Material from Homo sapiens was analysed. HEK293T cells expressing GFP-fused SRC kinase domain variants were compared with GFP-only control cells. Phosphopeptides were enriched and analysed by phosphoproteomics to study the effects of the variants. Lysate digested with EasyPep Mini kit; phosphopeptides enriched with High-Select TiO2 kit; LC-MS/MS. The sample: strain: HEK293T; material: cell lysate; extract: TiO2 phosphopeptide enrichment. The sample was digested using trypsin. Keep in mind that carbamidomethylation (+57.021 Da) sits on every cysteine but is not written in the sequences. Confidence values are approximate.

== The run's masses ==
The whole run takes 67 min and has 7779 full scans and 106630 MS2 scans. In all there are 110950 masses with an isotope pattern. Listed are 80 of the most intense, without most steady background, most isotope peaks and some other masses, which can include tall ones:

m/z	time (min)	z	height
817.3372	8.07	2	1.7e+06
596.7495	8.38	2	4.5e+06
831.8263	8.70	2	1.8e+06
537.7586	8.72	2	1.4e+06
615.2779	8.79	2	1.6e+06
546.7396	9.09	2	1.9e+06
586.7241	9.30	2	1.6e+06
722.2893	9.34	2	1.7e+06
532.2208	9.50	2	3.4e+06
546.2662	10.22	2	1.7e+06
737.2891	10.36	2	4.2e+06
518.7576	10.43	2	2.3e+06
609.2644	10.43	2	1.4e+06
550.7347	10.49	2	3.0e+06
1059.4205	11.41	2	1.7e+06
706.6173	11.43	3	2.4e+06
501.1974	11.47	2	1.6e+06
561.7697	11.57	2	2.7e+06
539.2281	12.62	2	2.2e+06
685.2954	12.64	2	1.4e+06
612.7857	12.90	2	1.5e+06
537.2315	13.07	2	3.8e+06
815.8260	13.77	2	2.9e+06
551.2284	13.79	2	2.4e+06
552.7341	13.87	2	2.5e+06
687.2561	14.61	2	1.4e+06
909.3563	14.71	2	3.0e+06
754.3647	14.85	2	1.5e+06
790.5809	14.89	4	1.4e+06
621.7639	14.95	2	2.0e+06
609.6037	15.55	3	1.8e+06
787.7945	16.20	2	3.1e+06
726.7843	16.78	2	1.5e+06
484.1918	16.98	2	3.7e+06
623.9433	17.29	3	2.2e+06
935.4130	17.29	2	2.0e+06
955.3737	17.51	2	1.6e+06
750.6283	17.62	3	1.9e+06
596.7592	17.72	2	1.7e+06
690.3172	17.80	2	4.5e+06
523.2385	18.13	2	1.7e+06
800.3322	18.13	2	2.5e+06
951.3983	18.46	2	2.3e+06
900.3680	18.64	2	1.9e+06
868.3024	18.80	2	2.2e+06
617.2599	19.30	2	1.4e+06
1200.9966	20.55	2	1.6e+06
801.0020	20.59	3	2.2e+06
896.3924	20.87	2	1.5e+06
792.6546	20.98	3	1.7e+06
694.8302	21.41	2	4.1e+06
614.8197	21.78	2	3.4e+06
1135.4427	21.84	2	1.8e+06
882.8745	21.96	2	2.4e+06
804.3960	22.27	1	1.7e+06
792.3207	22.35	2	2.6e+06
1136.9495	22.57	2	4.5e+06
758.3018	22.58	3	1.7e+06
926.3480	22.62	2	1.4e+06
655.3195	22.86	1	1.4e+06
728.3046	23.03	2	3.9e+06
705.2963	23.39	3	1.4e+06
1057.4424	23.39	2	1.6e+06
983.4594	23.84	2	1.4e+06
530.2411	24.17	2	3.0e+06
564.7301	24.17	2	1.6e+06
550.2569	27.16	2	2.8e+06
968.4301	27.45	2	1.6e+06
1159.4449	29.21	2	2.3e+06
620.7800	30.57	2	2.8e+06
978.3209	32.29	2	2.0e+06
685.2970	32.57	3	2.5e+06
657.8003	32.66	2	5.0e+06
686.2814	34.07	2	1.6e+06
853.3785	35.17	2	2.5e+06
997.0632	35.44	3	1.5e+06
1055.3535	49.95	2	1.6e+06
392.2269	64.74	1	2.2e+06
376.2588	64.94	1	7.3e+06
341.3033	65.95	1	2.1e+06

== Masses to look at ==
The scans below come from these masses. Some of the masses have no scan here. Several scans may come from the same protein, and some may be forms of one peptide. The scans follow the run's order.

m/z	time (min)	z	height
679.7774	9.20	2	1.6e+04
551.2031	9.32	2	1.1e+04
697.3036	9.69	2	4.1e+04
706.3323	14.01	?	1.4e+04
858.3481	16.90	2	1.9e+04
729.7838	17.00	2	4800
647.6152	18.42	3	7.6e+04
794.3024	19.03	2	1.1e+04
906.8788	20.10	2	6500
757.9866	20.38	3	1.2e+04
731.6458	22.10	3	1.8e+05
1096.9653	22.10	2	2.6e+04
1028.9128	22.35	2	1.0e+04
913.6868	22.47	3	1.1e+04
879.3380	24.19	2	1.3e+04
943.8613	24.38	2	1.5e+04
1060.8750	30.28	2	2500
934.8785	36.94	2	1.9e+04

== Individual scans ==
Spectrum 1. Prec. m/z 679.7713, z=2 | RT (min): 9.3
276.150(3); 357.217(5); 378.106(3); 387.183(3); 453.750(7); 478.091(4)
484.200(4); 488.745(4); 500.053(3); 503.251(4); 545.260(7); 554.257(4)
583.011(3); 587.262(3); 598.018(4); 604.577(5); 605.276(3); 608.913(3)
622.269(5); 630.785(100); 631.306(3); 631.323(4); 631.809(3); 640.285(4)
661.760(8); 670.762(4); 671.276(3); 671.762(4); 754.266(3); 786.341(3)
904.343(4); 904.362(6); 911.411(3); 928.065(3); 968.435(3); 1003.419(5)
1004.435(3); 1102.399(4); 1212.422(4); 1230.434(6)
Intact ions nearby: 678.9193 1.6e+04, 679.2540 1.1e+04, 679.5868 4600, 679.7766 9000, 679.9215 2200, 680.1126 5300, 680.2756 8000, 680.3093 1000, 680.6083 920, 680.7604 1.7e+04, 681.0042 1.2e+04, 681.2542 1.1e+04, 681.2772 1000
Fragment assignments: 276.15 -> y2, 357.22 -> b3, 387.18 -> y3-H2O, 587.26 -> y5-H2O, 605.28 -> y5, 630.79 -> precursor-H3PO4^2, 670.76 -> precursor-H2O^2, 754.27 -> b6, 904.36 -> y8-H3PO4, 1003.42 -> y9-H3PO4, 1212.42 -> b10, 1230.43 -> y10
ID: KEVS[Phospho]DDEAEEK [0.99]
From: Heat shock protein HSP 90-alpha (HSP90AA1, P07900)

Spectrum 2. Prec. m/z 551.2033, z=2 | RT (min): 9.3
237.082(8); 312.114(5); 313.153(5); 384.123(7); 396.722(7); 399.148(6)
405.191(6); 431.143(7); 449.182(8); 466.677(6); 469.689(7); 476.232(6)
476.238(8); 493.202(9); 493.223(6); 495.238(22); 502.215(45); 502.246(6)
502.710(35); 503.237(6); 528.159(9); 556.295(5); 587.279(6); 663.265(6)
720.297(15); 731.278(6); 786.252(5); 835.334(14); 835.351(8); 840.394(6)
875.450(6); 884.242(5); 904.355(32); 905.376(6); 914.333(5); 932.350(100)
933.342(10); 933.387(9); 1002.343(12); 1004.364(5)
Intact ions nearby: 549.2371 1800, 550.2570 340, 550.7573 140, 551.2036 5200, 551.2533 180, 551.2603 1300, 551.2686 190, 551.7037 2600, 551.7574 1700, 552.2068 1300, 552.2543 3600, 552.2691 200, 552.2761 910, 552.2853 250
Fragment assignments: 399.15 -> b4-H3PO4, 405.19 -> y3, 431.14 -> int DDEA, 476.24 -> y4, 502.22 -> precursor-H3PO4^2, 720.30 -> y6, 835.33 -> y7, 904.36 -> y8-H3PO4, 1002.34 -> y8
ID: VS[Phospho]DDEAEEK [0.99]
From: Heat shock protein HSP 90-alpha (HSP90AA1, P07900)

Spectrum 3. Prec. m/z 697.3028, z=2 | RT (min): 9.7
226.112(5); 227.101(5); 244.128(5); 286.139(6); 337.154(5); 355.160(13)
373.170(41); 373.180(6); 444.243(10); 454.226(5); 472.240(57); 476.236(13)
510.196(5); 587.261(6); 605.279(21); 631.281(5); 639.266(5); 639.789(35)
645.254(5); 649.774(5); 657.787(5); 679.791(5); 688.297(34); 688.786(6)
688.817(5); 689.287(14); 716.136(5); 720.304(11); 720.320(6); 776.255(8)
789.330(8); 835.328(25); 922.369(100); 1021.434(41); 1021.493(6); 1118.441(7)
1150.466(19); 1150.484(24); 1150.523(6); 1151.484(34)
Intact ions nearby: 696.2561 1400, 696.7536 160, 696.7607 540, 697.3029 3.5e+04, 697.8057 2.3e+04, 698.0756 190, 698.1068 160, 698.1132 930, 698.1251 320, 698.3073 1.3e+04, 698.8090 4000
Compared with scan 2, the neutral mass is about 292.20 Da heavier. The peaks in common include scan 2's y4, y6 and y7.
Fragment assignments: 227.10 -> b2-NH3, 244.13 -> b2, 355.16 -> b3-H2O, 373.17 -> b3, 444.24 -> a4, 454.23 -> b4-H2O, 472.24 -> b4, 476.24 -> y4, 587.26 -> y5-H2O, 605.28 -> y5, 631.28 -> y11-NH3^2, 639.79 -> y11^2, 688.30 -> precursor-H2O^2, 688.79 -> precursor-NH3^2, 720.30 -> y6, 789.33 -> b7, 835.33 -> y7, 922.37 -> y8, 1021.43 -> y9, 1118.44 -> b10, 1150.47 -> y10
ID: DKEVSDDEAEEK [0.99]
From: Heat shock protein HSP 90-alpha (HSP90AA1, P07900)

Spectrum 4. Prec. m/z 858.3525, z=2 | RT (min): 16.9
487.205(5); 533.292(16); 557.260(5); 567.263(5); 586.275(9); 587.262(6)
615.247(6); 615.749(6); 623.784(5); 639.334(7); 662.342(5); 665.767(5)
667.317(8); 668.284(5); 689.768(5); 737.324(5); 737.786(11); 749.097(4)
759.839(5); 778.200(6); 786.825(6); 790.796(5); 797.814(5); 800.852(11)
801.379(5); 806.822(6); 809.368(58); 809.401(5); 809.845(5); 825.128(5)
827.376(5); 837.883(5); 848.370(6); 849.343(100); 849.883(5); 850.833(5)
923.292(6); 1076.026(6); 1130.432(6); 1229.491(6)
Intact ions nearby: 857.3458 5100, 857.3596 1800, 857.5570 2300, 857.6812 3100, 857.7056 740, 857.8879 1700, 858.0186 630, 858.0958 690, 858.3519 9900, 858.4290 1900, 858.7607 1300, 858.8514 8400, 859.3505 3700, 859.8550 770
Fragment assignments: 487.21 -> b4, 533.29 -> y4, 586.28 -> b5, 615.25 -> y10^2, 615.75 -> y10^2 13C, 623.78 -> y11-H3PO4^2, 662.34 -> y5, 809.37 -> precursor-H3PO4^2, 849.34 -> precursor-H2O^2, 1130.43 -> y9, 1229.49 -> y10
ID: EIEDVGS[Phospho]DEEEEKK [0.50]
From: Heat shock protein HSP 90-alpha (HSP90AA1, P07900) (or a close relative), if the peptide is right

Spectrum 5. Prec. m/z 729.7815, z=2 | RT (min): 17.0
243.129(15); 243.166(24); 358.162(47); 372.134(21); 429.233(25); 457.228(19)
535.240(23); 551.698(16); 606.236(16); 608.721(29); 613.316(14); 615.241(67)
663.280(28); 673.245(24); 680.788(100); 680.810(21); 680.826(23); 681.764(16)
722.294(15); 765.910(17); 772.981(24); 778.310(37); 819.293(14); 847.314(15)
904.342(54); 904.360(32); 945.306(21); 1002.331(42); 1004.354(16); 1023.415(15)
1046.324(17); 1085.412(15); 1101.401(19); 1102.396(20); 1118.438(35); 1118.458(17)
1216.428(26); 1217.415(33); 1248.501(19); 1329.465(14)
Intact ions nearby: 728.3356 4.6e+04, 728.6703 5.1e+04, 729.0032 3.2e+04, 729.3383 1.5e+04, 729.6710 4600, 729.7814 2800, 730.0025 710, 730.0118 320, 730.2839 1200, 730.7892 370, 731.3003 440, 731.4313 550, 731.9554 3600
Fragment assignments: 243.13 -> b2, 358.16 -> b3, 429.23 -> a4, 457.23 -> b4, 608.72 -> y10^2, 663.28 -> y5, 673.25 -> y11^2, 680.79 -> precursor-H3PO4^2, 778.31 -> y6, 904.36 -> y8-H3PO4, 945.31 -> y7, 1002.33 -> y8, 1085.41 -> b10-H3PO4, 1101.40 -> y9, 1102.40 -> y9 13C, 1118.46 -> y10-H3PO4, 1216.43 -> y10
ID: IEDVGS[Phospho]DEEEEK [0.99]
From: Heat shock protein HSP 90-alpha (HSP90AA1, P07900) (or a close relative)

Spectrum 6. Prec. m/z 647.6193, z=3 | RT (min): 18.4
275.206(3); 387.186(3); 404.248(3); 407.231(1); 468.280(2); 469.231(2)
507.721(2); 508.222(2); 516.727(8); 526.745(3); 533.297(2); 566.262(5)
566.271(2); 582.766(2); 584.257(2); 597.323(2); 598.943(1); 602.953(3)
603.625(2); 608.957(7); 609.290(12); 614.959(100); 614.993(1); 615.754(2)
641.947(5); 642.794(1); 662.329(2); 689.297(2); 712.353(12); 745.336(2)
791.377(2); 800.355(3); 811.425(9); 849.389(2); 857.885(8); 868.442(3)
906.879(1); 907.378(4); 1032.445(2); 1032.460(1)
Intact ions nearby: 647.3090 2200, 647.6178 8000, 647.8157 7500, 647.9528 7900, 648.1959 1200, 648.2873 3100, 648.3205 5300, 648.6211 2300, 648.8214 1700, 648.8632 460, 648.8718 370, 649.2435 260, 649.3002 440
Fragment assignments: 275.21 -> y2, 387.19 -> y6-H2O^2, 404.25 -> y3, 468.28 -> b4, 469.23 -> b9-H3PO4^2, 516.73 -> y9-H3PO4^2, 526.75 -> b10-H3PO4^2, 533.30 -> y4, 566.26 -> y10-H3PO4^2, 584.26 -> int PEIED, 597.32 -> b5, 614.96 -> precursor-H3PO4^3, 641.95 -> precursor-NH3^3, 662.33 -> y5, 712.35 -> b6, 791.38 -> y6, 811.43 -> b7, 857.89 -> y15-H3PO4^2, 868.44 -> b8, 906.88 -> y15^2, 1032.45 -> y9-H3PO4
ID: KPEIEDVGS[Phospho]DEEEEKK [0.99]
From: Heat shock protein HSP 90-alpha (HSP90AA1, P07900) (or a close relative)

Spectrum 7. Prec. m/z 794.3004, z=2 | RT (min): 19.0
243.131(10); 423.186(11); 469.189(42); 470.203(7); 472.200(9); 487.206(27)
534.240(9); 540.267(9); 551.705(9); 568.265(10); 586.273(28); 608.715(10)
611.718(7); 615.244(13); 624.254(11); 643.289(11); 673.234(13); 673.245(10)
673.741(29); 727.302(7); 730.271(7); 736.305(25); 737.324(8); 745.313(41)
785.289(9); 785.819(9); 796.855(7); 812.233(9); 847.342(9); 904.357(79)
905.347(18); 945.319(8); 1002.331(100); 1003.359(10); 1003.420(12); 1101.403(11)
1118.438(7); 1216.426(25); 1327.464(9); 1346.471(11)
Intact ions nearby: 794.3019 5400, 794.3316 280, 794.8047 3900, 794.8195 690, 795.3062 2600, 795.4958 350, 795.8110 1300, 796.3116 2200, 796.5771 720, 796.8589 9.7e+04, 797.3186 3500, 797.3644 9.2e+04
Compared with scan 5, the neutral mass is about 129.04 Da heavier. The peaks in common include scan 5's y7, y8, y9, y10, y10^2 and y11^2. Moved by the same mass: that scan's b3 to 487.21 (b4 here), b4 to 586.27 (b5 here).
Fragment assignments: 243.13 -> b2, 469.19 -> b4-H2O, 487.21 -> b4, 534.24 -> y4, 568.27 -> b5-H2O, 586.27 -> b5, 608.72 -> y10^2, 624.25 -> y11-H3PO4^2, 643.29 -> b6, 673.23 -> y11^2, 745.31 -> precursor-H3PO4^2, 785.29 -> precursor-H2O^2, 847.34 -> y7-H3PO4, 904.36 -> y8-H3PO4, 945.32 -> y7, 1002.33 -> y8, 1003.42 -> y9-H3PO4, 1101.40 -> y9, 1118.44 -> y10-H3PO4, 1216.43 -> y10, 1327.46 -> y11-H2O
ID: EIEDVGS[Phospho]DEEEEK [0.99]
From: Heat shock protein HSP 90-alpha (HSP90AA1, P07900) (or a close relative)

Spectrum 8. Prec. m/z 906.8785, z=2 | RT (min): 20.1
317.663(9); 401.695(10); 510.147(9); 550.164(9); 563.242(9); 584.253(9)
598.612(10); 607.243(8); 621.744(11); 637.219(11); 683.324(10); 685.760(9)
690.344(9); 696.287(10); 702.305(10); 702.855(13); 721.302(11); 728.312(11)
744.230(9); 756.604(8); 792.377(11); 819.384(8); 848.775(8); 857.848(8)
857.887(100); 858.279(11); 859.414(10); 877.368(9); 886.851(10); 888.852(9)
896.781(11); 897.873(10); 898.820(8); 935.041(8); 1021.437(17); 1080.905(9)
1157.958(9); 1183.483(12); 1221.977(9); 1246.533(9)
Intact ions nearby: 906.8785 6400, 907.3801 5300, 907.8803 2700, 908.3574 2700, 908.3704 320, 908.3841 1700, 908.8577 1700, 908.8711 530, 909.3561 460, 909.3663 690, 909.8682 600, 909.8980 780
Fragment assignments: 584.25 -> b5, 683.32 -> b6, 857.89 -> precursor-H3PO4^2, 897.87 -> precursor-H2O^2, 1246.53 -> y11-H3PO4
ID: PEIEDVGS[Phospho]DEEEEKK [0.60]
From: Heat shock protein HSP 90-alpha (HSP90AA1, P07900) (or a close relative), if the peptide is right

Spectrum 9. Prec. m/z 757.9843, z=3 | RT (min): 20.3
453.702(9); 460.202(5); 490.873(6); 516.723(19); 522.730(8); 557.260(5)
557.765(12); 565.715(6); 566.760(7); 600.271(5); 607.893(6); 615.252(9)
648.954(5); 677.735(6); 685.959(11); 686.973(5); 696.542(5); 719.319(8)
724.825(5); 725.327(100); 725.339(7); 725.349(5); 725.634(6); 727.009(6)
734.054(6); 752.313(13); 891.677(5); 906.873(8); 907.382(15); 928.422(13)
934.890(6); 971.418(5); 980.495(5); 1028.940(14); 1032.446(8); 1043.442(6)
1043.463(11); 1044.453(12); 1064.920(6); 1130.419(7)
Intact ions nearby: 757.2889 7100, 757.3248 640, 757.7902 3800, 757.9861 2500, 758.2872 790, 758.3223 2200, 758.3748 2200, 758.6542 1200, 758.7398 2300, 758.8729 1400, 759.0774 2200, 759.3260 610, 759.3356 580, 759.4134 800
Against scan 6, this peptide measures about 331.10 Da heavier. The peaks in common include scan 6's y15^2. Shifted by that mass: scan 6's b5 to 928.42 (b8 here), b6 to 1043.46 (b9 here).
Fragment assignments: 453.70 -> y7^2, 460.20 -> b4, 516.72 -> y9-H3PO4^2, 557.26 -> b5, 565.72 -> y9^2, 600.27 -> b11^2, 615.25 -> y10^2, 685.96 -> y17^3, 725.33 -> precursor-H3PO4^3, 752.31 -> precursor-NH3^3, 906.87 -> y15^2, 907.38 -> y15^2 13C, 928.42 -> b8, 1032.45 -> y9-H3PO4, 1043.46 -> b9, 1130.42 -> y9
ID: SEDKPEIEDVGS[Phospho]DEEEEKK [0.90]
From: Heat shock protein HSP 90-alpha (HSP90AA1, P07900)

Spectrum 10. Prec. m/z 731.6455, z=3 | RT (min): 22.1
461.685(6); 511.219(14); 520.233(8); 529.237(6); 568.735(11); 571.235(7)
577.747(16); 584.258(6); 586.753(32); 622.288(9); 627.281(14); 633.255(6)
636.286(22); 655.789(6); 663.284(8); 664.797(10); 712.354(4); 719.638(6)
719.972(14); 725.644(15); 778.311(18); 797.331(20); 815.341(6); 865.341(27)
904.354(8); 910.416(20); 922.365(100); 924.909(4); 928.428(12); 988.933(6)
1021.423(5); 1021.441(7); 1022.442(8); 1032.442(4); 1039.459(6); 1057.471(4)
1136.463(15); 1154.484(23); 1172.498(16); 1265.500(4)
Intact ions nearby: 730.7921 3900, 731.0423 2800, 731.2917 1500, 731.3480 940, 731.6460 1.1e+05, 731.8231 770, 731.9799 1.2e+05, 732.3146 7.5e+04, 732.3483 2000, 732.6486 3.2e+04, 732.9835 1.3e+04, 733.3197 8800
Fragment assignments: 461.69 -> y8^2, 511.22 -> y9^2, 520.23 -> b9-H2O^2, 529.24 -> b9^2, 568.74 -> y10^2, 571.24 -> b5-H2O, 577.75 -> b10-H2O^2, 584.26 -> int PEIED, 586.75 -> b10^2, 627.28 -> b11-H2O^2, 633.26 -> y11^2, 636.29 -> b11^2, 655.79 -> b12-H2O^2, 663.28 -> y5, 664.80 -> b12^2, 725.64 -> precursor-H2O^3, 778.31 -> y6, 797.33 -> b7-H2O, 815.34 -> b7, 865.34 -> y7, 904.35 -> y8-H2O, 910.42 -> b8-H2O, 922.37 -> y8, 928.43 -> b8, 988.93 -> y17^2, 1021.42 -> y9, 1032.44 -> y18^2, 1039.46 -> b9-H2O, 1057.47 -> b9, 1136.46 -> y10, 1154.48 -> b10-H2O, 1172.50 -> b10, 1265.50 -> y11
ID: ESEDKPEIEDVGSDEEEEK [0.99]
From: Heat shock protein HSP 90-alpha (HSP90AA1, P07900)

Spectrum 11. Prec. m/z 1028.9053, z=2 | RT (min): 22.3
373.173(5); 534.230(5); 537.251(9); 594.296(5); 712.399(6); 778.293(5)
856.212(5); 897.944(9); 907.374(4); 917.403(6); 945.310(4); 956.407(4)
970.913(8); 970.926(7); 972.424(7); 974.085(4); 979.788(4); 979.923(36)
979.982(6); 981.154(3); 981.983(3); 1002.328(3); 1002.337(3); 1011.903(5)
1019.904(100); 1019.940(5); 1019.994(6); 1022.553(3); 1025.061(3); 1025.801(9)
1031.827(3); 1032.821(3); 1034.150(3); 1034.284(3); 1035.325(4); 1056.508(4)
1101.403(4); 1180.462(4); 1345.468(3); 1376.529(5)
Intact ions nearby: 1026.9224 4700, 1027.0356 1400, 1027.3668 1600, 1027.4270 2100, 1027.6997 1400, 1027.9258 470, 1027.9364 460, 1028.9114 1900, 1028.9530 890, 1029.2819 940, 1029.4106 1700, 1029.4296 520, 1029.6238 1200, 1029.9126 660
Against scan 7, this peptide measures about 469.21 Da heavier. Recurring here: that scan's y7, y8 and y9. Moved by the same mass: scan 7's b4 to 956.41 (b8 here).
Fragment assignments: 373.17 -> b3, 945.31 -> y7, 956.41 -> b8, 979.92 -> precursor-H3PO4^2, 1002.33 -> y8, 1019.90 -> precursor-H2O^2, 1101.40 -> y9, 1345.47 -> y11, 1376.53 -> b12-H2O
ID: EDKPEIEDVGS[Phospho]DEEEEK [0.60]
From: Heat shock protein HSP 90-alpha (HSP90AA1, P07900), if the peptide is right

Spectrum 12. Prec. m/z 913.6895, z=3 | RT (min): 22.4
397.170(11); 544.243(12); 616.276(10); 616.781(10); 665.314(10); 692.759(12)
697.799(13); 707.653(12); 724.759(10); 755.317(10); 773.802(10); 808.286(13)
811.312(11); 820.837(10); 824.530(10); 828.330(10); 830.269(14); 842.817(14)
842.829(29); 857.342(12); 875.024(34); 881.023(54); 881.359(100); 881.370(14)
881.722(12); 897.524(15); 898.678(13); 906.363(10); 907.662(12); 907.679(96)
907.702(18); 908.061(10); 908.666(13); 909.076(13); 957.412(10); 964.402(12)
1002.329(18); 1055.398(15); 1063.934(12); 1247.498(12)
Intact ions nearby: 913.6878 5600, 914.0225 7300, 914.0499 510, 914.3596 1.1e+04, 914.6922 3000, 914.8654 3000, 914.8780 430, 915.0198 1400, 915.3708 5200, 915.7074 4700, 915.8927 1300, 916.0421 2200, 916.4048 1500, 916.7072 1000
Fragment assignments: 697.80 -> b11^2, 811.31 -> b13-NH3^2, 842.83 -> y14^2, 881.02 -> precursor-H3PO4^3, 881.36 -> precursor-H3PO4^3 13C, 907.68 -> precursor-H2O^3, 957.41 -> b8-H3PO4, 964.40 -> y16^2, 1002.33 -> y8, 1055.40 -> b8, 1247.50 -> y11-H3PO4
ID: EEKES[Phospho]EDKPEIEDVGS[Phospho]DEEEEK [0.60]
From: Heat shock protein HSP 90-alpha (HSP90AA1, P07900), if the peptide is right

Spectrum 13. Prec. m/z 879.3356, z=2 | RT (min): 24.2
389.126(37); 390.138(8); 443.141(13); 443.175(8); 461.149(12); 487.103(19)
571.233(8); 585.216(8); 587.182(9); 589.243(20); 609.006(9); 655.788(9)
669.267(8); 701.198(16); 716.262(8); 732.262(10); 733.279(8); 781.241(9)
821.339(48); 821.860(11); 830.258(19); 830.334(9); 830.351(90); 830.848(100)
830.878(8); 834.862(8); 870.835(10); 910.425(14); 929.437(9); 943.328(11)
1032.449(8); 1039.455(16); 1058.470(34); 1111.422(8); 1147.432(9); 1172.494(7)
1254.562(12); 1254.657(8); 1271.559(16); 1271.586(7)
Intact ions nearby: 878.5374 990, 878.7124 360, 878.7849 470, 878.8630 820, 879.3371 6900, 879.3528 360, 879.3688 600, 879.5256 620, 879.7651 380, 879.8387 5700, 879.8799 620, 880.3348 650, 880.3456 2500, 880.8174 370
Relative to scan 10, the neutral mass is about 435.26 Da lighter. Shared peaks include that scan's b10. Moved by the same mass: scan 10's y8 to 487.10 (y4 here), y10 to 701.20 (y6 here).
Fragment assignments: 389.13 -> y4-H3PO4, 443.14 -> b4-H2O, 461.15 -> b4, 487.10 -> y4, 571.23 -> b5-H2O, 589.24 -> b5, 655.79 -> b12-H2O^2, 669.27 -> b6-NH3, 701.20 -> y6, 732.26 -> y7-H3PO4, 830.35 -> precursor-H3PO4^2, 830.85 -> precursor-H3PO4^2 13C, 910.43 -> b8-H2O, 943.33 -> y8, 1039.46 -> b9-H2O, 1172.49 -> b10, 1271.56 -> b11
ID: ESEDKPEIEDVGS[Phospho]DE [0.99]
From: Heat shock protein HSP 90-alpha (HSP90AA1, P07900)

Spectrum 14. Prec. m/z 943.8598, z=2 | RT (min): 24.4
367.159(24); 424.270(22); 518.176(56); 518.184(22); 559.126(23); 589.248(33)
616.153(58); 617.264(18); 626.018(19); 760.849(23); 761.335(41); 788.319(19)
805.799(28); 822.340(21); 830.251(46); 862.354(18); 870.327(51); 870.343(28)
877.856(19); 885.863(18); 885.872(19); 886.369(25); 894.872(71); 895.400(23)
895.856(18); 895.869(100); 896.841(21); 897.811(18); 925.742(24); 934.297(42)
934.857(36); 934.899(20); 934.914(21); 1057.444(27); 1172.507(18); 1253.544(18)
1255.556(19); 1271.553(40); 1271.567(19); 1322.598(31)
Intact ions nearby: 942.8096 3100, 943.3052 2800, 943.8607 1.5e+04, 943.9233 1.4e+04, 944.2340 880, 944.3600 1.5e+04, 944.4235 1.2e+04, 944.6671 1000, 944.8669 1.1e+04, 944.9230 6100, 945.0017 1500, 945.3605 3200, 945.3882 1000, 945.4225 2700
Compared with scan 13, the neutral mass is about 129.05 Da heavier. The peaks in common include that scan's b5, b10 and b11. Shifted by that mass: that scan's y4 to 616.15 (y5 here), y6 to 830.25 (y7 here).
Fragment assignments: 518.18 -> y5-H3PO4, 559.13 -> y4, 589.25 -> b5, 616.15 -> y5, 805.80 -> b14^2, 830.25 -> y7, 870.33 -> b15^2, 894.87 -> precursor-H3PO4^2, 934.86 -> precursor-H2O^2, 1172.51 -> b10, 1253.54 -> b11-H2O, 1271.57 -> b11
ID: ESEDKPEIEDVGS[Phospho]DEE [0.75]
From: Heat shock protein HSP 90-alpha (HSP90AA1, P07900), if the peptide is right

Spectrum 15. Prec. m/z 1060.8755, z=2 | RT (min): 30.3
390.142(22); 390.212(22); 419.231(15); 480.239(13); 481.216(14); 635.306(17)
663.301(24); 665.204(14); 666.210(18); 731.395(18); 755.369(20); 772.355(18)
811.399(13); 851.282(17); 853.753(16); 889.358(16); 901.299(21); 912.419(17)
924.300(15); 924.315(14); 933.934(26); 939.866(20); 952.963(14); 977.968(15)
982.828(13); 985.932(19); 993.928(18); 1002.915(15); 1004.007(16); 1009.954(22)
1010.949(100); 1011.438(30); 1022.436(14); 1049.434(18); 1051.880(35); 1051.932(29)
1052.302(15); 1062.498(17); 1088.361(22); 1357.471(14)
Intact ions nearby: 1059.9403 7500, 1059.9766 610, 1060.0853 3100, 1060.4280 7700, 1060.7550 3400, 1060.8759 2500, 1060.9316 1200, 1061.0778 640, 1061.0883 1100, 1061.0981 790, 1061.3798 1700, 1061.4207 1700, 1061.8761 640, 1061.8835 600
Fragment assignments: 390.14 -> y2, 419.23 -> b4, 635.31 -> a6, 663.30 -> b6, 665.20 -> y4, 901.30 -> y12^2, 924.30 -> y6, 1051.88 -> precursor-H2O^2, 1357.47 -> b10
ID: FTAVEDQY[Phospho]YCVDCY[Phospho]K [0.60] / FTAVEDQYY[Phospho]CVDCY[Phospho]K [0.35]
The site of the modification is ambiguous.
From: Four and a half LIM domains protein 1 (FHL1, Q13642)

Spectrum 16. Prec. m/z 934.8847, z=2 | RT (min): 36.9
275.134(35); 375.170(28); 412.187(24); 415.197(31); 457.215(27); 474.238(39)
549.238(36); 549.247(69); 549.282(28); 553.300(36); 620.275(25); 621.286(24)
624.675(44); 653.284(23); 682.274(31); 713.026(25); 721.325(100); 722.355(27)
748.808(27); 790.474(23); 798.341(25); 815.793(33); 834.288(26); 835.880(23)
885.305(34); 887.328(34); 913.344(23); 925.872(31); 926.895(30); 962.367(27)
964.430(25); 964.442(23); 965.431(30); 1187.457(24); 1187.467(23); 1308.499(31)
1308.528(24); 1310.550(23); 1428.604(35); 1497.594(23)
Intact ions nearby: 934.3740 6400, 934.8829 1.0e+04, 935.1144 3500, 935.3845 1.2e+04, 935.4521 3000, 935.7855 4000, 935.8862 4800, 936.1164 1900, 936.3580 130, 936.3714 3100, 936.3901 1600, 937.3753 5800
Fragment assignments: 474.24 -> b4, 549.25 -> y4, 620.28 -> y5, 721.33 -> y6, 748.81 -> y12^2, 798.34 -> y13^2, 887.33 -> b7-H2O, 925.87 -> precursor-H2O^2, 962.37 -> b8, 964.43 -> y8, 965.43 -> y8 13C, 1308.50 -> y10
ID: CIVTSTY[Phospho]GWTANMER [0.80] / CIVTST[Phospho]YGWTANMER [0.15]
The site of the modification is ambiguous.
From: Heat shock protein HSP 90-alpha (HSP90AA1, P07900) (or a close relative)

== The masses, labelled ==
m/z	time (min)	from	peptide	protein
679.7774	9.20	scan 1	KEVS[Phospho]DDEAEEK	HSP90AA1
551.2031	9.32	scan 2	VS[Phospho]DDEAEEK	HSP90AA1
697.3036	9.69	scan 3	DKEVSDDEAEEK	HSP90AA1
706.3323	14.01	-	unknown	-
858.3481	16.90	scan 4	EIEDVGS[Phospho]DEEEEKK (uncertain)	HSP90AA1 (or a close relative), if the peptide is right
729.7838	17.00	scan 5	IEDVGS[Phospho]DEEEEK	HSP90AA1 (or a close relative)
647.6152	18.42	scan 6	KPEIEDVGS[Phospho]DEEEEKK	HSP90AA1 (or a close relative)
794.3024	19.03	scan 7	EIEDVGS[Phospho]DEEEEK	HSP90AA1 (or a close relative)
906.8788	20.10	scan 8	PEIEDVGS[Phospho]DEEEEKK (uncertain)	HSP90AA1 (or a close relative), if the peptide is right
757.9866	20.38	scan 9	SEDKPEIEDVGS[Phospho]DEEEEKK	HSP90AA1
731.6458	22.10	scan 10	ESEDKPEIEDVGSDEEEEK	HSP90AA1
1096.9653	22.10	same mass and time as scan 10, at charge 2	ESEDKPEIEDVGSDEEEEK	HSP90AA1
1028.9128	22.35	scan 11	EDKPEIEDVGS[Phospho]DEEEEK (uncertain)	HSP90AA1, if the peptide is right
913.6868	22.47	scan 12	EEKES[Phospho]EDKPEIEDVGS[Phospho]DEEEEK (uncertain)	HSP90AA1, if the peptide is right
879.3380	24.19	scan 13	ESEDKPEIEDVGS[Phospho]DE	HSP90AA1
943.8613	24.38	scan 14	ESEDKPEIEDVGS[Phospho]DEE (uncertain)	HSP90AA1, if the peptide is right
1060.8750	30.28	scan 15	FTAVEDQY[Phospho]YCVDCY[Phospho]K (site uncertain)	FHL1
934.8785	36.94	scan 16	CIVTSTY[Phospho]GWTANMER (site uncertain)	HSP90AA1 (or a close relative)

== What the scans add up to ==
- Scans 1, 2, 3, 5, 6, 7, 9, 10, 13 and 16: 10 peptides of Heat shock protein HSP 90-alpha (HSP90AA1, P07900). These scans cover residues 227-238, 251-270 and 598-612 of its 732 residues. 4 of the peptides could also come from a close relative. Scans 4, 8, 11, 12 and 14 may belong here too.